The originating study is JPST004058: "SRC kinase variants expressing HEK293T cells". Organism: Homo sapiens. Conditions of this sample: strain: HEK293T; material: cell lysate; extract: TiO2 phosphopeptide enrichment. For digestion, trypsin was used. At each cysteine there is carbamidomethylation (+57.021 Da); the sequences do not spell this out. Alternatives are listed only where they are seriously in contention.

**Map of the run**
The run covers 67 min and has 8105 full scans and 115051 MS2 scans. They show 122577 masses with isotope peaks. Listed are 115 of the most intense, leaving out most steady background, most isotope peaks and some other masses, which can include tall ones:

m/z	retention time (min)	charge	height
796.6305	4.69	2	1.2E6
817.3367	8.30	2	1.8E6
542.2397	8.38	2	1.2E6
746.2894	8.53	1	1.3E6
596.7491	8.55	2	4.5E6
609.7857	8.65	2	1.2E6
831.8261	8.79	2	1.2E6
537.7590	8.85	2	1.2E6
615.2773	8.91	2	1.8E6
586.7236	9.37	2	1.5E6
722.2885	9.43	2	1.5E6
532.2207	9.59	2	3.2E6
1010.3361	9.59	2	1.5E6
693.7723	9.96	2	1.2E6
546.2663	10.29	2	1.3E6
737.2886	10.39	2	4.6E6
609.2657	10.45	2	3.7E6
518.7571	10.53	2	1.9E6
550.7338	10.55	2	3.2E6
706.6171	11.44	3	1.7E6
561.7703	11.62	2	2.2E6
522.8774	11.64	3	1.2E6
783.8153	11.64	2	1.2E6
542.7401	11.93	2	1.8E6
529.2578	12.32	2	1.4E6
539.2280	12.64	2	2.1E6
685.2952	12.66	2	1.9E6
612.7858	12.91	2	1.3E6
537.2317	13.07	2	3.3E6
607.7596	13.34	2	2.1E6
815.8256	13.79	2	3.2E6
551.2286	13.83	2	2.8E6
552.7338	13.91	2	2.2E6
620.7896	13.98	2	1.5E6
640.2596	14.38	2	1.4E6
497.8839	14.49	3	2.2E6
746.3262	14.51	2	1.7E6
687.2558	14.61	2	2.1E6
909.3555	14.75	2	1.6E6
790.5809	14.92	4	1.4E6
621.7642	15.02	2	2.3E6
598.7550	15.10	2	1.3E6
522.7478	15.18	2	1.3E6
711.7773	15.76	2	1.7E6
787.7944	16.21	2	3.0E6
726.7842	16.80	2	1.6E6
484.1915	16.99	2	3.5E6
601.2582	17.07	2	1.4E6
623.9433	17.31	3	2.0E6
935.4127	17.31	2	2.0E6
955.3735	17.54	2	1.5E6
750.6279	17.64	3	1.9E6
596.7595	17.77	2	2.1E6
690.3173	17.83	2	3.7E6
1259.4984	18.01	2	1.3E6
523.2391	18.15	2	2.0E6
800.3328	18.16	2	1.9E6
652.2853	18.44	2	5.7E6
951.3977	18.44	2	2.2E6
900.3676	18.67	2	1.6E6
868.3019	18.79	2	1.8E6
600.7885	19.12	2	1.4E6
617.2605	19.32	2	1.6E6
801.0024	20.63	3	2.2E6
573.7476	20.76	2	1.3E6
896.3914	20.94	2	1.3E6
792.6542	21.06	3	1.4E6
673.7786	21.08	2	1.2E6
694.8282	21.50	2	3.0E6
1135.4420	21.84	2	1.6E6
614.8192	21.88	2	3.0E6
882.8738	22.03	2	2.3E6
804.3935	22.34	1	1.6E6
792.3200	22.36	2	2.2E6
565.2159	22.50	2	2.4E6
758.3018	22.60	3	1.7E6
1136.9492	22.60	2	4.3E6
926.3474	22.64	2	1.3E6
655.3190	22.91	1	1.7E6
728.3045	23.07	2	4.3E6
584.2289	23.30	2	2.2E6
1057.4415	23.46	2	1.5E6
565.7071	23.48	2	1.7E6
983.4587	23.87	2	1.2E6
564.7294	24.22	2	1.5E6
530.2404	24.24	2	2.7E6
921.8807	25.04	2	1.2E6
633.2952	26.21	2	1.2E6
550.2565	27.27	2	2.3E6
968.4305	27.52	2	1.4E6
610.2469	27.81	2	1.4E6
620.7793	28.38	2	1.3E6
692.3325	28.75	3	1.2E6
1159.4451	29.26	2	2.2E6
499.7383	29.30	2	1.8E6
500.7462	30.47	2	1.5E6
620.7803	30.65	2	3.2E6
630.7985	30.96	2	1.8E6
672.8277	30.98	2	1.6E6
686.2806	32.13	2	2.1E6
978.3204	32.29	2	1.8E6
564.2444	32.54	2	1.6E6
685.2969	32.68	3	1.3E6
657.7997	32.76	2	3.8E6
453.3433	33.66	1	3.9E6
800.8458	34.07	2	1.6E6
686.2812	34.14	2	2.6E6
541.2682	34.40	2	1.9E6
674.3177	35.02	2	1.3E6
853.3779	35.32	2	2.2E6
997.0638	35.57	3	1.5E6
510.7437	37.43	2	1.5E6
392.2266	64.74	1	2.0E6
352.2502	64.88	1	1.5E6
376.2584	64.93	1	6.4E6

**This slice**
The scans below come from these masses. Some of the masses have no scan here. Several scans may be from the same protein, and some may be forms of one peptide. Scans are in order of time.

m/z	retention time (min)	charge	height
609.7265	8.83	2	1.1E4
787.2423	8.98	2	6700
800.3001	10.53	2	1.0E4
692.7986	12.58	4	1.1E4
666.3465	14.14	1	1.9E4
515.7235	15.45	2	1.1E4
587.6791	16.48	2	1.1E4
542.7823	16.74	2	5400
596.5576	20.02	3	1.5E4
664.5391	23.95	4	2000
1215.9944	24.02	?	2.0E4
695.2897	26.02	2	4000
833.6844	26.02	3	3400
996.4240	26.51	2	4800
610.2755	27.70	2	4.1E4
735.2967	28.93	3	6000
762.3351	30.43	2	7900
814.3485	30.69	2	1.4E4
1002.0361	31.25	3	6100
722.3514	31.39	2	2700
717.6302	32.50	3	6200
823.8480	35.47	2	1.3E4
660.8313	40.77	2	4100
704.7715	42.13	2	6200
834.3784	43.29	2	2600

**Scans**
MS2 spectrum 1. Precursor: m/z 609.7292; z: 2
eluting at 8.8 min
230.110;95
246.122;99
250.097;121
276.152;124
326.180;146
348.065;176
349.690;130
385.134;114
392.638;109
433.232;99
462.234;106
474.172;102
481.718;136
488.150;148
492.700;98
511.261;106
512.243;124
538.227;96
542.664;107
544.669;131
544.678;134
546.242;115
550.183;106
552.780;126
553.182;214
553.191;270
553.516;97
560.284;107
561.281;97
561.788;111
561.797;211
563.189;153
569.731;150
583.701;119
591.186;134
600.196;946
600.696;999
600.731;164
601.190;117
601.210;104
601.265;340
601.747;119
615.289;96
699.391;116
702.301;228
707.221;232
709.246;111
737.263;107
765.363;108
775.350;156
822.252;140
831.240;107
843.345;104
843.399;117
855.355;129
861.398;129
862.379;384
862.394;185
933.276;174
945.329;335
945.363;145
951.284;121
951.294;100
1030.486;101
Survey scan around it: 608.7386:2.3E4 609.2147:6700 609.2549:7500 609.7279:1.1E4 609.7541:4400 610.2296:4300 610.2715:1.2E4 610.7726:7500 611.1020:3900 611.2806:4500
Ions assigned:
y7: 945.329
y8^2: 553.191
y6: 702.301
precursor-H2O^2: 600.731
y8-NH3^2: 544.669
y2: 276.152
precursor-NH3^2: 601.210
a2: 246.122
Ranking:
1) LCY[Phospho]SSDHEK (confidence 0.85)

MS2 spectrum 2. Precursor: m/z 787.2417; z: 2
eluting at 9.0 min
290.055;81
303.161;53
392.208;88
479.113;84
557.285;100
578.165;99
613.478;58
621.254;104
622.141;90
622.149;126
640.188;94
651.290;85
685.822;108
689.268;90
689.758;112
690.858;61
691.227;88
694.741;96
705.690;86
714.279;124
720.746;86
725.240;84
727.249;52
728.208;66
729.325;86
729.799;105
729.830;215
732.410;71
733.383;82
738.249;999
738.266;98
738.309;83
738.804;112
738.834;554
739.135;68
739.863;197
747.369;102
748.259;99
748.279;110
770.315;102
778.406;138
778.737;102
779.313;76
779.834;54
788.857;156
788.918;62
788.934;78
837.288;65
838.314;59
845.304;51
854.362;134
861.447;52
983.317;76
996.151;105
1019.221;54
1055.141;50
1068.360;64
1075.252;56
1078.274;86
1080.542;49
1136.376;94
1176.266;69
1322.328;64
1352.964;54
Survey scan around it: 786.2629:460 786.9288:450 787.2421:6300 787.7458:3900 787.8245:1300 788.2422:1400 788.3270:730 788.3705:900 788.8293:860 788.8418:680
Ions assigned:
precursor-H3PO4^2: 738.249
y8-H3PO4: 854.362
b5: 622.149
precursor-NH3^2: 778.737
b10-H3PO4^2: 578.165
y12-H3PO4^2: 694.741
y10-H3PO4: 1136.376
y4: 392.208
y7: 837.288
b11-H2O: 1322.328
b8: 1019.221
y3-H2O: 303.161
Ranking:
1) SHDS[Phospho]DDS[Phospho]DYASSK (confidence 0.35)
2) SHDS[Phospho]DDSDY[Phospho]ASSK (confidence 0.20)
3) S[Phospho]HDSDDS[Phospho]DYASSK (confidence 0.15)
4) S[Phospho]HDSDDSDY[Phospho]ASSK (confidence 0.05)

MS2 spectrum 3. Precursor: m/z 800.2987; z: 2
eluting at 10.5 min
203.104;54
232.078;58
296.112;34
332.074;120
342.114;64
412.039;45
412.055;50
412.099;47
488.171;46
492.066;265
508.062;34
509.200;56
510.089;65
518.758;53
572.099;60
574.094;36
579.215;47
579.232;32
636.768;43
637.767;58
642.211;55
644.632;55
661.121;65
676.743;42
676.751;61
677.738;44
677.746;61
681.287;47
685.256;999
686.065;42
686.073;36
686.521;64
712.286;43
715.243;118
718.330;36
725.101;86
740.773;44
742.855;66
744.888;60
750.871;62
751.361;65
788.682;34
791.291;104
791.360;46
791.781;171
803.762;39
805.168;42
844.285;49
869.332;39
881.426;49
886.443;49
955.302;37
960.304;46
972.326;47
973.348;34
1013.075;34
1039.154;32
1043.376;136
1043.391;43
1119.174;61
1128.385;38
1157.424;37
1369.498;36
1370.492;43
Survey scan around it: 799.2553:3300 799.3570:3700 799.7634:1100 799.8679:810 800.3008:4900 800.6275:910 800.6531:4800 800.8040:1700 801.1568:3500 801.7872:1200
Ions assigned:
y10^2: 685.256
precursor-NH3^2: 791.781
y7: 1043.376
y4: 715.243
precursor-H2O^2: 791.291
a2: 203.104
y5: 844.285
y6: 972.326
y8^2: 579.215
y11-H2O^2: 740.773
y10 13C: 1370.492
y10-NH3^2: 676.743
b9: 1128.385
y8: 1157.424
y6-NH3: 955.302
y10: 1369.498
Ranking:
1) TEPDNAQEY[Phospho]CHR (confidence 0.99)

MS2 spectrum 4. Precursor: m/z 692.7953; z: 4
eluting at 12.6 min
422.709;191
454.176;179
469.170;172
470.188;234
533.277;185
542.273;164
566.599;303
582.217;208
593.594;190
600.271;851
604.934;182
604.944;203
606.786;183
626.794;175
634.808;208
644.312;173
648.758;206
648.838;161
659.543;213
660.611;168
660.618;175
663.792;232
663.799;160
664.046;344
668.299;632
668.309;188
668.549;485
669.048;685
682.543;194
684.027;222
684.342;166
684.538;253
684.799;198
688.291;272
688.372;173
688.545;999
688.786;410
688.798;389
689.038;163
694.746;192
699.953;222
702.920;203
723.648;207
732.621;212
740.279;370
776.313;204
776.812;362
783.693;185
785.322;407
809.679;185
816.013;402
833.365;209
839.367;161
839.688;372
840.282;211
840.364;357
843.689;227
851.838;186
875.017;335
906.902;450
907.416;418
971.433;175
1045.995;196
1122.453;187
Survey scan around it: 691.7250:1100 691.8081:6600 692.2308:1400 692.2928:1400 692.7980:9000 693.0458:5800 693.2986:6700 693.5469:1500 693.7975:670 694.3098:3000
Ions assigned:
precursor-NH3^4: 688.545
y10^2: 600.271
precursor-H3PO4^4: 668.299
precursor-H3PO4^4 13C: 668.549
y16^2: 906.902
b15^2: 785.322
precursor-NH3^4 13C: 688.798
b7: 740.279
b15-NH3^2: 776.812
y15^3: 566.599
precursor-H2O^4: 688.291
b20^3: 732.621
b5: 582.217
b15-H2O^2: 776.313
y8-H3PO4^2: 422.709
y16^3: 604.934
y17^2: 971.433
y6: 688.372
y23^3: 839.367
Ranking:
1) DHAEEGTSEDGTKPDEKSS[Phospho]DQGLQK (confidence 0.50)
2) DHAEEGTSEDGTKPDEKS[Phospho]SDQGLQK (confidence 0.35)

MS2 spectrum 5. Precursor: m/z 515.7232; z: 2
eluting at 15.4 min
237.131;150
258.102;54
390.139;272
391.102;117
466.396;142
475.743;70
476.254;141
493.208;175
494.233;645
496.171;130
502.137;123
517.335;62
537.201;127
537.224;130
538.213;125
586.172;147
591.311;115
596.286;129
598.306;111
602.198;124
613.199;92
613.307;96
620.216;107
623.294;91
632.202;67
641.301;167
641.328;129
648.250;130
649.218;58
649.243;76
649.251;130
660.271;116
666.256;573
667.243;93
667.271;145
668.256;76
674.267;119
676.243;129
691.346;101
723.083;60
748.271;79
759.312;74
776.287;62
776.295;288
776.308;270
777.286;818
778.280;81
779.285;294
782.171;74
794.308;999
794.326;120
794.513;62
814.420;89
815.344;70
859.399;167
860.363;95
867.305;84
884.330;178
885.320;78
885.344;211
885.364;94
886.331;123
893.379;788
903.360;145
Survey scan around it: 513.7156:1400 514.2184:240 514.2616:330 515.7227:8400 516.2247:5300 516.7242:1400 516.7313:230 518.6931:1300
Ions assigned:
y5: 794.308
y5-NH3: 777.286
y6: 893.379
b4: 494.233
y4: 666.256
y2: 390.139
y5-H2O: 776.308
b6: 884.330
b5: 641.301
b2: 237.131
y4-H2O: 648.250
y3: 537.201
internal FY[Phospho]: 391.102
a5: 613.307
b5-H2O: 623.294
b6-NH3: 867.305
y4-NH3: 649.218
Ranking:
1) HVQEFY[Phospho]K (confidence 0.99)

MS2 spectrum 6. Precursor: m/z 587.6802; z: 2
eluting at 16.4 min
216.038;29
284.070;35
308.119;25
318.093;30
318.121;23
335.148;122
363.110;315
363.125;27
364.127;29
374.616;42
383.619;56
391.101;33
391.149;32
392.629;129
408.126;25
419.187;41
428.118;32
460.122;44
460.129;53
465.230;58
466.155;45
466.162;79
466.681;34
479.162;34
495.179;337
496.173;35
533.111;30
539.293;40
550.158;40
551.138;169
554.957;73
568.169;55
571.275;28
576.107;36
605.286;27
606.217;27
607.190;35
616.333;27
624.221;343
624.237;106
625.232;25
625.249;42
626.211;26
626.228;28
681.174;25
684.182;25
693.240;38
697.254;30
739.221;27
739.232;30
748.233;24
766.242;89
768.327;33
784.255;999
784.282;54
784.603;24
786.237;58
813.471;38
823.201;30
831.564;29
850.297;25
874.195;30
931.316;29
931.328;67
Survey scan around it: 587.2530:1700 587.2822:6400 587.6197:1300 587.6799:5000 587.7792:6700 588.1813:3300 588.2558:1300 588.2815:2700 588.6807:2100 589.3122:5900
Ions assigned:
y5: 784.255
y4: 624.221
y3: 495.179
a2: 363.110
b3: 551.138
y5^2: 392.629
y2: 335.148
y5-H2O: 766.242
y6^2: 466.162
y5-H2O^2: 383.619
y4-NH3: 607.190
b2: 391.101
a1: 216.038
y6: 931.316
y4-H2O: 606.217
y2-NH3: 318.121
Ranking:
1) Y[Phospho]FCECCR (confidence 0.99)

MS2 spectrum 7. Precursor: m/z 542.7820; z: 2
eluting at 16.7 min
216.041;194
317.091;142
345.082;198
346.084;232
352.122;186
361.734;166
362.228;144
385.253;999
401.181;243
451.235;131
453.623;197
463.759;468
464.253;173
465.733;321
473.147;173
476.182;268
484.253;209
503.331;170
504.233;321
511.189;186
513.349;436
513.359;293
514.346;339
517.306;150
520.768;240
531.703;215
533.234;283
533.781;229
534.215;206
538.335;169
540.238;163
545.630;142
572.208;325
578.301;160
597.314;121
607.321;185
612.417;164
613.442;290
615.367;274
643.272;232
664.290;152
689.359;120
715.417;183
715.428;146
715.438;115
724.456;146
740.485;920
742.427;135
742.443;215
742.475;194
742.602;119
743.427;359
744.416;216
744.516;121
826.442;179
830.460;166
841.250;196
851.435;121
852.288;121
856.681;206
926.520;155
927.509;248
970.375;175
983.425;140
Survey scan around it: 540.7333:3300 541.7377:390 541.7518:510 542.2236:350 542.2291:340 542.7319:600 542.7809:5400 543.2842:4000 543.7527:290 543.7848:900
Ions assigned:
y3: 385.253
y6: 740.485
y4: 513.349
b4: 572.208
precursor-H2O^2: 533.781
b2: 345.082
immonium Y(ph): 216.041
b3: 473.147
y5: 612.417
y6-NH3^2: 362.228
a2: 317.091
Ranking:
1) TY[Phospho]QVKPIR (confidence 0.98)

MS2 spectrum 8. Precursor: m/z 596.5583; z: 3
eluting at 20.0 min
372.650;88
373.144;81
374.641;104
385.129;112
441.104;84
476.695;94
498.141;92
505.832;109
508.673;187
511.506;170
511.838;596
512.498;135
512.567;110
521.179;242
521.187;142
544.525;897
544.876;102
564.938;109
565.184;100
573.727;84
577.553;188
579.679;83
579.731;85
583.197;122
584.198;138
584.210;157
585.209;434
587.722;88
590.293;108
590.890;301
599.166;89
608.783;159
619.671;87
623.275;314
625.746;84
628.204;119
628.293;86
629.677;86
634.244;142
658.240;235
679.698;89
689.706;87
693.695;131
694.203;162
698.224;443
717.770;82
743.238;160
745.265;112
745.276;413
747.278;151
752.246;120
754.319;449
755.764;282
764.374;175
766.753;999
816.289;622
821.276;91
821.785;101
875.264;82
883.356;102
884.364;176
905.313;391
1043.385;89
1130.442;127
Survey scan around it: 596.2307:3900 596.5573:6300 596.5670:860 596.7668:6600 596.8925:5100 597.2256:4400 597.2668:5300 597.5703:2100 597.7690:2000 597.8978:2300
Ions assigned:
y11^2: 766.753
y12^3: 544.525
y12^2: 816.289
b7: 754.319
y10^2: 698.224
y5: 745.276
y6: 905.313
b6: 623.275
precursor-NH3^3: 590.890
b12^2: 755.764
y4: 658.240
y13^3: 577.553
y7-H2O^2: 508.673
y11^3: 511.506
y3: 521.187
b11^2: 634.244
b10: 1130.442
y8^2: 583.197
internal CSH: 385.129
b8: 883.356
b13^2: 821.276
internal SHY[Phospho]M: 599.166
b9: 1043.385
y10-NH3^2: 689.706
y5^2: 373.144
Ranking:
1) GVVHDDMECSHY[Phospho]MK (confidence 0.99)

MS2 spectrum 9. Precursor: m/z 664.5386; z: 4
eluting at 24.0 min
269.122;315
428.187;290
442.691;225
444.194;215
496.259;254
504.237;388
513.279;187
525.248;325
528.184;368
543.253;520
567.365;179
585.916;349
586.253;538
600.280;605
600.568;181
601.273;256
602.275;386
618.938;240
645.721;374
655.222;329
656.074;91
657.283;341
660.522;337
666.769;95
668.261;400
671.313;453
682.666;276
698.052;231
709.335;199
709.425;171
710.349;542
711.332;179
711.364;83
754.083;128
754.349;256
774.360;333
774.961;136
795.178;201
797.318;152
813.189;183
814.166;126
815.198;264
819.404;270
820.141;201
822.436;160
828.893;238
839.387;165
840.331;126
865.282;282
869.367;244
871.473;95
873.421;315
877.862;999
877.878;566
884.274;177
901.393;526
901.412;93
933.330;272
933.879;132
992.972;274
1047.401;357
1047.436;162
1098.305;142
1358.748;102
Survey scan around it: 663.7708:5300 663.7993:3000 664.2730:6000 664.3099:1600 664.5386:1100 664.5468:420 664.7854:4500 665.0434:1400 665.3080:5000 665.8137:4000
Ions assigned:
b6: 600.280
y13^2: 877.878
b9: 901.393
b5: 543.253
b7: 671.313
b5-H2O: 525.248
b2-NH3: 269.122
b8-H2O: 754.349
y13-NH3^2: 869.367
b9-NH3^2: 442.691
y3: 444.194
y6: 709.335
y7: 822.436
y14-NH3^2: 933.879
Ranking:
1) REEGAGATEPEYY[Phospho]HYIPPAHCK (confidence 0.40)
2) REEGAGATEPEY[Phospho]YHYIPPAHCK (confidence 0.30)
3) REEGAGATEPEYYHY[Phospho]IPPAHCK (confidence 0.20)

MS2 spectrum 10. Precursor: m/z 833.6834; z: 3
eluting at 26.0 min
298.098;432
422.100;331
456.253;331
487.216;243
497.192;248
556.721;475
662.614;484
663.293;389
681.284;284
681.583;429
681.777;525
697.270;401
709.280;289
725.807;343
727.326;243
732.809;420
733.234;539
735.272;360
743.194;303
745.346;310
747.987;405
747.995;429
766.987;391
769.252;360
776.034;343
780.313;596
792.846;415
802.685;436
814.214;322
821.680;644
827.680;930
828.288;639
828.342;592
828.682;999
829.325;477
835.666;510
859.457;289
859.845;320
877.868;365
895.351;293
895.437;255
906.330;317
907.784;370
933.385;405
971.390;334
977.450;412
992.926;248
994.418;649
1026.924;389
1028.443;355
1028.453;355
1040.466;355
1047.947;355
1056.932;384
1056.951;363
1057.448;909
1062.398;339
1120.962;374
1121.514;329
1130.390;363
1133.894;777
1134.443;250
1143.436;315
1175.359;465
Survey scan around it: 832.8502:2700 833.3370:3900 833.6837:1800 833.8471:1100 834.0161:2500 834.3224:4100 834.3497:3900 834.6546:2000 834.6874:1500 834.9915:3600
Ions assigned:
precursor-H2O^3: 827.680
b3-H2O: 298.098
y14-H2O^2: 933.385
y19^2: 1120.962
y13^2: 877.868
y17^2: 1056.951
y16^2: 1028.443
y17-H2O^2: 1047.947
b10: 971.390
b11: 1134.443
b6-H2O: 497.192
y15^2: 992.926
Ranking:
1) EEGAGATEPEYY[Phospho]HYIPPAHCK (confidence 0.55)
2) EEGAGATEPEYYHY[Phospho]IPPAHCK (confidence 0.20)
3) EEGAGATEPEY[Phospho]YHYIPPAHCK (confidence 0.15)

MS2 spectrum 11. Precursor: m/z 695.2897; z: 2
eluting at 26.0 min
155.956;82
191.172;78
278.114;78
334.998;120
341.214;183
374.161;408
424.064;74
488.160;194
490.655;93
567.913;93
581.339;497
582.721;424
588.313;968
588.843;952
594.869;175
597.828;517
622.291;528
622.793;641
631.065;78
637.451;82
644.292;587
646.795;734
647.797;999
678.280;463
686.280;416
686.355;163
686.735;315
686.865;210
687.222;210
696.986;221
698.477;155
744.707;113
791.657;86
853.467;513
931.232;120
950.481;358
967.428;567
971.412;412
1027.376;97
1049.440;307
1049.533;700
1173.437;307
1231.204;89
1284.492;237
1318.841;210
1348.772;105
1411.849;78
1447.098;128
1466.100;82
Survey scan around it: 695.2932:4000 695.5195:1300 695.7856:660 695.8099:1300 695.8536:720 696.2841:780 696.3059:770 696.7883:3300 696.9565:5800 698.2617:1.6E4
Ions assigned: nothing assigned
Ranking: no peptide assigned

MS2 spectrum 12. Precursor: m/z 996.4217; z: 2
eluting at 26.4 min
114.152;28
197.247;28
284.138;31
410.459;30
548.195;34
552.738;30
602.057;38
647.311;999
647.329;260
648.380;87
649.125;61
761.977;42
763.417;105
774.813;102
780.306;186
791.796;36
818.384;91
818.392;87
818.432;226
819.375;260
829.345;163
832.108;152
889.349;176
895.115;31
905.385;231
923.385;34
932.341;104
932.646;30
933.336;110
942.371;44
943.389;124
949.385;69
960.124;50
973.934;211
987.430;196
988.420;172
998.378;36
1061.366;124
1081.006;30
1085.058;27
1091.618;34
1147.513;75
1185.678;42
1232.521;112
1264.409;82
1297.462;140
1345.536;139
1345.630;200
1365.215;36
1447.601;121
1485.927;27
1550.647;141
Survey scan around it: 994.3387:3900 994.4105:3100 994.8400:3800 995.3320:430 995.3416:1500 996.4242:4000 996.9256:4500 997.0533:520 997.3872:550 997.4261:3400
Ions assigned:
y5: 647.311
precursor-H2O^2: 987.430
b13: 1345.536
b10: 1061.366
y12: 1447.601
b9 13C: 933.336
b9: 932.341
y13^2: 774.813
y7: 818.384
Ranking:
1) VDSAATSGY[Phospho]EIGNPPDYR (confidence 0.85)

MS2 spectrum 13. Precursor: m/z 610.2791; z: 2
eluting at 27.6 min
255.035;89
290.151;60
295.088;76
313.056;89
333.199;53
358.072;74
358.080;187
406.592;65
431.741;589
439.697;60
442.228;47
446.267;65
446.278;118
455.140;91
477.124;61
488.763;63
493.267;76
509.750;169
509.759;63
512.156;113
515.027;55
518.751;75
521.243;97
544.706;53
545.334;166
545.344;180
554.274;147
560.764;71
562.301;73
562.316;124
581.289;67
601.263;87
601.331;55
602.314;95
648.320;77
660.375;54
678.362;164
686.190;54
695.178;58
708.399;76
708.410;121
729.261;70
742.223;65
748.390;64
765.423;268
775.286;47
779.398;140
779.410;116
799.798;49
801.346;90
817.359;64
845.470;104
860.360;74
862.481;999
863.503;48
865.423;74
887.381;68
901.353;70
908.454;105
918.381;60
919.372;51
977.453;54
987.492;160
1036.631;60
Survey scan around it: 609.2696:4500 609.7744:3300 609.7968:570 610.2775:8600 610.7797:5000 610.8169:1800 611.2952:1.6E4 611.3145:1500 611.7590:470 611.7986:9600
Ions assigned:
y8: 862.481
y8^2: 431.741
y7: 765.423
b2: 358.080
y5: 545.344
b4: 512.156
b3: 455.140
precursor-H2O^2: 601.263
y6: 708.399
b7: 887.381
y4: 446.267
y7-NH3: 748.390
y9^2: 488.763
internal PGYVLA: 601.331
Ranking:
1) Y[Phospho]NPGYVLASR (confidence 0.99)

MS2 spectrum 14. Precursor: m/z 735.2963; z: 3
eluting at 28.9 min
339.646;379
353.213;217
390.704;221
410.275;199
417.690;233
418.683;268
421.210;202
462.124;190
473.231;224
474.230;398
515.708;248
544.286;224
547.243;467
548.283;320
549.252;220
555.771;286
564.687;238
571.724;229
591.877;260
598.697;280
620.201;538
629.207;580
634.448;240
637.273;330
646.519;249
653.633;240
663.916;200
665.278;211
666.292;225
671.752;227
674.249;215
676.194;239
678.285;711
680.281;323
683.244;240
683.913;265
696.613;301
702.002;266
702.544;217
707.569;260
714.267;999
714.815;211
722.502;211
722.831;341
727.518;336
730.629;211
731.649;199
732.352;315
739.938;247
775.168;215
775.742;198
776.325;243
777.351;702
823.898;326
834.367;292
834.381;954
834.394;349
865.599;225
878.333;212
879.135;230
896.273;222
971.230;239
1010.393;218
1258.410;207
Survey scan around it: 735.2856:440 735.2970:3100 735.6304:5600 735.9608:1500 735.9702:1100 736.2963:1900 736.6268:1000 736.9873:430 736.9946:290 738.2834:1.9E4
Ions assigned:
b12^2: 714.267
y5: 678.285
y6: 777.351
b10^2: 629.207
b10-H2O^2: 620.201
y4: 547.243
y8^2: 474.230
y5^2: 339.646
y7: 834.367
b9^2: 564.687
y7^2: 417.690
b12-H3PO4^2: 665.278
Ranking:
1) S[Phospho]DNEDKEETELGVMEDQR (confidence 0.75)
2) SDNEDKEET[Phospho]ELGVMEDQR (confidence 0.10)

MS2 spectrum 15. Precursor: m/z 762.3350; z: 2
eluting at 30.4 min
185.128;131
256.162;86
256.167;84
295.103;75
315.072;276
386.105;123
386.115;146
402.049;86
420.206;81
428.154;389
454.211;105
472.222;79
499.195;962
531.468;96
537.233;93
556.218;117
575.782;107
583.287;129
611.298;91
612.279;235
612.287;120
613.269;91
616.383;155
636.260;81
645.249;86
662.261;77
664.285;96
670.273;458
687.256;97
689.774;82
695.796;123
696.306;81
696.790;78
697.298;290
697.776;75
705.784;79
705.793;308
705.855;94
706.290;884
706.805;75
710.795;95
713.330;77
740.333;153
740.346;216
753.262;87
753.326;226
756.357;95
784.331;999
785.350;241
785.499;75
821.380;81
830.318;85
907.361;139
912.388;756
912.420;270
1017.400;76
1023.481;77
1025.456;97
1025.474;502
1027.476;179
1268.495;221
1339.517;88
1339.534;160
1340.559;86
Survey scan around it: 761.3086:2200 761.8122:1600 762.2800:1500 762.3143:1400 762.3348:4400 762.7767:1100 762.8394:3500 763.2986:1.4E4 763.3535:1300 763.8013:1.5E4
Ions assigned:
y6: 784.331
b4: 499.195
y7: 912.388
y8: 1025.474
y10^2: 670.273
y11^2: 705.793
y5: 697.298
internal AY[Phospho]: 315.072
b5: 612.279
precursor-H2O^2: 753.326
y9: 1268.495
y10: 1339.534
b6: 740.333
b2: 185.128
internal AY[Phospho]LQ: 556.218
y3: 454.211
b3: 256.167
y11-H2O^2: 696.790
Ranking:
1) IAAY[Phospho]LQSDQFCK (confidence 0.99)

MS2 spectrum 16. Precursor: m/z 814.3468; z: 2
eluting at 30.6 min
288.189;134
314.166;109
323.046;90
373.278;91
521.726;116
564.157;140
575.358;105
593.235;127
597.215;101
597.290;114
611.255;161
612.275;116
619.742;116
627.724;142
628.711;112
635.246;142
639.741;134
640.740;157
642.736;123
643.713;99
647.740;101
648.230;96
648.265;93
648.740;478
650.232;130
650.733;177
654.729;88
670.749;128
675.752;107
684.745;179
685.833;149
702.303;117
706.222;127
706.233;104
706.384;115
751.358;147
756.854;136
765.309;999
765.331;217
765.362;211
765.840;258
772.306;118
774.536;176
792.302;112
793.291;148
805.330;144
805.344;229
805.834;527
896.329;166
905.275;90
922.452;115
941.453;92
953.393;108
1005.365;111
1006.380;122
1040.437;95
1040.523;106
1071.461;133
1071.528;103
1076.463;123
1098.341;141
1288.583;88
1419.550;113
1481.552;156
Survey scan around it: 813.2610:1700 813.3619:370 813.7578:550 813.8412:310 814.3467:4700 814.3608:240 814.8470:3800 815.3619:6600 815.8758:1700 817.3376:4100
Ions assigned:
precursor-NH3^2: 805.834
precursor-H2O^2: 805.344
precursor-H3PO4^2: 765.362
b11^2: 684.745
b12: 1481.552
y6: 706.384
y8: 922.452
b11-H2O^2: 675.752
b5: 706.233
y3: 373.278
b7-NH3: 905.275
Ranking:
1) PY[Phospho]NNHSEMSDLLK (confidence 0.55)

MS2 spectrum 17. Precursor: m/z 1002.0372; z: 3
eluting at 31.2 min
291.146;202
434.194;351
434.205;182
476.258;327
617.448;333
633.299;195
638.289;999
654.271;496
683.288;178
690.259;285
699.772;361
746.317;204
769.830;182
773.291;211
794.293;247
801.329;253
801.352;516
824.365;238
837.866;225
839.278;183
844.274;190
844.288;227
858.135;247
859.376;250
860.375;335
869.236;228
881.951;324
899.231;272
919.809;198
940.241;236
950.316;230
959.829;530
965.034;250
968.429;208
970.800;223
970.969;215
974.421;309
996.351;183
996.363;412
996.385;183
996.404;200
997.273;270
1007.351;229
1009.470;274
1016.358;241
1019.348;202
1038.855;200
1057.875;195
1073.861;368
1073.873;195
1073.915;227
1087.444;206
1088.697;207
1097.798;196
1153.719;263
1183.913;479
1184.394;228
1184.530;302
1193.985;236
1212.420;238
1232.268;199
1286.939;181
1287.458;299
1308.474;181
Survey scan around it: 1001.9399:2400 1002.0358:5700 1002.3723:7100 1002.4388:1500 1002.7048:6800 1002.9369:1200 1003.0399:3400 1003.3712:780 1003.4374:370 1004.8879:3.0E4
Ions assigned: nothing assigned
Ranking: unknown

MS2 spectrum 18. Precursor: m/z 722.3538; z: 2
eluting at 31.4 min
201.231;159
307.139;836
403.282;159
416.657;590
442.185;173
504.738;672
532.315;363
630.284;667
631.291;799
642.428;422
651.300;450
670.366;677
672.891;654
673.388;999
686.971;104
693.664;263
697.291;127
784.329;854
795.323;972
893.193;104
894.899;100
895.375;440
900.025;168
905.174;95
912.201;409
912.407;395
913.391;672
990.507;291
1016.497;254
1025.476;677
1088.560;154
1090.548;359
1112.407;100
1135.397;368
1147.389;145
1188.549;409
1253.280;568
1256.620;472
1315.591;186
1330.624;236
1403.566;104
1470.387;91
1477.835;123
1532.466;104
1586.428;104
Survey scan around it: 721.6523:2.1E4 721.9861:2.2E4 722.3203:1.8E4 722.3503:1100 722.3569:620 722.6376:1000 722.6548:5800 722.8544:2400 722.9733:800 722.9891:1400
Relative to scan 15, the neutral mass is about 79.96 Da lighter. Recurring here: that scan's y5, y6 and y8. Shifted by that mass, divided by the ion's charge: scan 15's b5 to 532.315, y9 to 1188.549, y10^2 to 630.284.
Ions assigned:
y6: 784.329
y2: 307.139
y8: 1025.476
y10^2: 630.284
y7-NH3: 895.375
y9: 1188.549
b5: 532.315
b9: 990.507
y11: 1330.624
y5: 697.291
Ranking:
1) IAAYLQSDQFCK (confidence 0.99)

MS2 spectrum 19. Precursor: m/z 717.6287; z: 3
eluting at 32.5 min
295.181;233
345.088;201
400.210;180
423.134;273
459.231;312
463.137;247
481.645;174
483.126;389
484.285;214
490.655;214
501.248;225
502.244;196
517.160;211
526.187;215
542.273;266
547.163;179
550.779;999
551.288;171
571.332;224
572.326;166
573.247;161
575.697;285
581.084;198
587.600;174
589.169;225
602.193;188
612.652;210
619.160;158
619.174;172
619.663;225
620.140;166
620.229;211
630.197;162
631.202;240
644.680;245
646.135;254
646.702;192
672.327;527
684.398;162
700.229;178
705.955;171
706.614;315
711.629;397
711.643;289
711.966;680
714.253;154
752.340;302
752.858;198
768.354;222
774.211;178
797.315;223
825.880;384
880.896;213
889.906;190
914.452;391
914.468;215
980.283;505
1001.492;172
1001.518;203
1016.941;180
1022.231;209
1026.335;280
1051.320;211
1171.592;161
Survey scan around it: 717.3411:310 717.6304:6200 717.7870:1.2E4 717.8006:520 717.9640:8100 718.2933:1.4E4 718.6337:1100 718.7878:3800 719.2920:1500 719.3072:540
Ions assigned:
y10^2: 550.779
precursor-NH3^3: 711.966
y13^2: 672.327
b7: 980.283
precursor-H2O^3: 711.629
y8: 914.452
b3-H2O: 483.126
y15^2: 825.880
y14^2: 752.340
internal FCD: 423.134
y10-NH3^2: 542.273
y9^2: 501.248
y4: 484.285
y16-H2O^2: 880.896
b8: 1051.320
a2: 345.088
y16^2: 889.906
y9: 1001.492
b4-H2O: 630.197
y6: 684.398
y11: 1171.592
Ranking:
1) EY[Phospho]QFCDGAVSDDLSIHSK (confidence 0.99)

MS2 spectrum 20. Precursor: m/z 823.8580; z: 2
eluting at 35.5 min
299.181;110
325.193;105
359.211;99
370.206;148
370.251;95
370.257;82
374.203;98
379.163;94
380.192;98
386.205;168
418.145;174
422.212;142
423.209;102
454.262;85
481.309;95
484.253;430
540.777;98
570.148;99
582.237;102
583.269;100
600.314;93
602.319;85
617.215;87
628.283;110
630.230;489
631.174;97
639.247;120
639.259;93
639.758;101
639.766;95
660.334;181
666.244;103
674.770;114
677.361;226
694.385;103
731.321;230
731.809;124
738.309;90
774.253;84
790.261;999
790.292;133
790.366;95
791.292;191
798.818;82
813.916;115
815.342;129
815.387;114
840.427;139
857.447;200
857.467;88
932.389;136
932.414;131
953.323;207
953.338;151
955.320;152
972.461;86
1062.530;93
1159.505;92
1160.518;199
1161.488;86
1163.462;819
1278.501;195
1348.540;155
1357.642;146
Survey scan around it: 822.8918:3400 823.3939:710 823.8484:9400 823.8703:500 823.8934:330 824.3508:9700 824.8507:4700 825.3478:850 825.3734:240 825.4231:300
Ions assigned:
y5: 790.261
y8: 1163.462
y4: 630.230
b5: 484.253
y11^2: 731.321
b7-NH3: 677.361
y6: 953.323
b8: 857.447
y2: 418.145
y10: 1348.540
b4: 370.206
b8-NH3: 840.427
precursor-NH3^2: 815.342
y10^2: 674.770
b7: 694.385
y8^2: 582.237
y9^2 13C: 639.758
y9^2 13C: 639.766
y9^2: 639.259
Ranking:
1) NALANPLYCPDY[Phospho]R (confidence 0.99)

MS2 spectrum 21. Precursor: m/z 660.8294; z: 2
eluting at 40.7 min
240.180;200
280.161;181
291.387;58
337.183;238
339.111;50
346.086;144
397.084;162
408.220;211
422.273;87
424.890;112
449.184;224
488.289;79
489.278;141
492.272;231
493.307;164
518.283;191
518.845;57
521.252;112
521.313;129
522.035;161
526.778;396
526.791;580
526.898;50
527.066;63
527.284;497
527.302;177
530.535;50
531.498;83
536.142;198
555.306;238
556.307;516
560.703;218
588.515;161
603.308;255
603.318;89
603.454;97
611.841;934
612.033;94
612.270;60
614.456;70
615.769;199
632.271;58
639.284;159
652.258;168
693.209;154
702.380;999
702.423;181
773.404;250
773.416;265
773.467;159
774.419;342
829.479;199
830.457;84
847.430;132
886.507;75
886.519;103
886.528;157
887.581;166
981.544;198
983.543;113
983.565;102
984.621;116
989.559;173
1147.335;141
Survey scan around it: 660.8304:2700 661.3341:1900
Ions assigned:
y6: 702.380
precursor-H3PO4^2: 611.841
y10-H3PO4^2: 526.791
y7: 773.416
y5: 603.308
b4-H3PO4: 337.183
y11-H3PO4^2: 555.306
y9^2: 492.272
b6-H3PO4: 521.313
y9: 983.543
y4: 488.289
y8: 886.507
Ranking:
1) LGS[Phospho]PLAVDEALR (confidence 0.99)

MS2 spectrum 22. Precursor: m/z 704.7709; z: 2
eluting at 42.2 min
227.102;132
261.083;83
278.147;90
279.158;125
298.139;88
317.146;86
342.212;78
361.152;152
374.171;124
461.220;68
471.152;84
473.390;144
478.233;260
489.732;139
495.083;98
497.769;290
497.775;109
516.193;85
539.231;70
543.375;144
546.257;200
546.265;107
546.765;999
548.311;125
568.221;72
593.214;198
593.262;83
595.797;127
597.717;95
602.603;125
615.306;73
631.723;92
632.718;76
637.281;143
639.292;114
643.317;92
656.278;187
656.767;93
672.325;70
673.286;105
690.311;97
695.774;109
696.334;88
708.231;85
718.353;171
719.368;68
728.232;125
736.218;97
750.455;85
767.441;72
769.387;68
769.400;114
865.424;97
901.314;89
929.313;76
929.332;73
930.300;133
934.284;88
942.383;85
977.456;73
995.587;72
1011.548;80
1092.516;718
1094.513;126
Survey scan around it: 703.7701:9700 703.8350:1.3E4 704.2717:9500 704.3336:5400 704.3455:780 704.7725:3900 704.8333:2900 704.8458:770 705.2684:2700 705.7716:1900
Ions assigned:
y5: 637.281
precursor-H2O^2: 695.774
b7: 901.314
Ranking:
1) AVNEY[Phospho]DETMEK (confidence 0.45)

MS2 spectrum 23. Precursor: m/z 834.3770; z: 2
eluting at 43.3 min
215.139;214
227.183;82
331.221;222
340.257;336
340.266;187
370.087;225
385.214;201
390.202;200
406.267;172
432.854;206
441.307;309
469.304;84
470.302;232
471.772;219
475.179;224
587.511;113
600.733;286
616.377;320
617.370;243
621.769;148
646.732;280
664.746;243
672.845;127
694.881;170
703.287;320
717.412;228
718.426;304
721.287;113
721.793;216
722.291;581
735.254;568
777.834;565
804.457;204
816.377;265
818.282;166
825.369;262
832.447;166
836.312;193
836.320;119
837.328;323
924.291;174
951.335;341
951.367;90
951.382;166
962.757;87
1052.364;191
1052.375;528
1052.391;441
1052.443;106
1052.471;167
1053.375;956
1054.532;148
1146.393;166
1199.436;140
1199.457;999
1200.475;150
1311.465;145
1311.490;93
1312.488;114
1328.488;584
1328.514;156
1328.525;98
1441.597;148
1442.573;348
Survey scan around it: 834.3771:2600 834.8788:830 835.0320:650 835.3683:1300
Ions assigned:
y9: 1199.457
y10: 1328.488
y5: 735.254
y12^2: 777.834
y8: 1052.375
y7: 951.335
b3: 340.257
b5: 616.377
a4: 441.307
precursor-H2O^2: 825.369
y10^2: 664.746
b6: 717.412
internal LEF: 390.202
y6: 836.312
y6-H2O: 818.282
b7: 832.447
y11: 1441.597
y10-NH3: 1311.465
y11^2: 721.287
b4: 469.304
Ranking:
1) LLLEFTDTSY[Phospho]EEK (confidence 0.99)

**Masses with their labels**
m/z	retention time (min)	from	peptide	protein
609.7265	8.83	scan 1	LCY[Phospho]SSDHEK	GSTM3
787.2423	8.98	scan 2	SHDS[Phospho]DDS[Phospho]DYASSK (only a guess)	GPATCH8, if the peptide is right
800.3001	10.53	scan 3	TEPDNAQEY[Phospho]CHR	ZMYM1
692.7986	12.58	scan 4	DHAEEGTSEDGTKPDEKSS[Phospho]DQGLQK (site uncertain)	GPATCH8
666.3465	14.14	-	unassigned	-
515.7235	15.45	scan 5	HVQEFY[Phospho]K	ZMYM1
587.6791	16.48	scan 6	Y[Phospho]FCECCR	NUB1
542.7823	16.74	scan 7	TY[Phospho]QVKPIR	METAP2
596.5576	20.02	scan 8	GVVHDDMECSHY[Phospho]MK	METAP2
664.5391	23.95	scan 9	REEGAGATEPEYY[Phospho]HYIPPAHCK (site uncertain)	GPATCH8
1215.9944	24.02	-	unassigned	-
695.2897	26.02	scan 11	unassigned	-
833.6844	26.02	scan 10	EEGAGATEPEYY[Phospho]HYIPPAHCK (site uncertain)	GPATCH8
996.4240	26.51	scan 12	VDSAATSGY[Phospho]EIGNPPDYR	ACP1
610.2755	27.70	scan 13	Y[Phospho]NPGYVLASR	XRN1
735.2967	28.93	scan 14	S[Phospho]DNEDKEETELGVMEDQR (site uncertain)	OSBPL10
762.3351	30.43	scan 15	IAAY[Phospho]LQSDQFCK	GSTM3
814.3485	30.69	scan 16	PY[Phospho]NNHSEMSDLLK (uncertain)	DCP2, if the peptide is right
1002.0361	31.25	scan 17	unassigned	-
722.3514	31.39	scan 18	IAAYLQSDQFCK	GSTM3
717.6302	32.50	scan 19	EY[Phospho]QFCDGAVSDDLSIHSK	ZMYM1
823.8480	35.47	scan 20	NALANPLYCPDY[Phospho]R	UQCRC2
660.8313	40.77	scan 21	LGS[Phospho]PLAVDEALR	MICAL3
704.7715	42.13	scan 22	AVNEY[Phospho]DETMEK (only a guess)	IFT70B (or a close relative), if the peptide is right
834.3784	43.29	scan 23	LLLEFTDTSY[Phospho]EEK	GSTM3

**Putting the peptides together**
- Scans 1, 15, 18 and 23: 3 peptides of Glutathione S-transferase Mu 3 (GSTM3, P21266). These scans cover residues 23-35, 118-126 and 198-209 of its 225 residues.
- Scans 3, 5 and 19: 3 peptides of Zinc finger MYM-type protein 1 (ZMYM1, Q5SVZ6). These scans cover residues 26-37, 528-545 and 1012-1018 of its 1142 residues.
- Scans 4, 9 and 10: 3 peptides of G patch domain-containing protein 8 (GPATCH8, Q9UKJ3). These scans cover residues 321-345 and 382-403 of its 1502 residues. Scan 2 may belong here too.
- Scans 7 and 8: 2 peptides of Methionine aminopeptidase 2 (METAP2, P50579). These scans cover residues 319-326 and 372-385 of its 478 residues.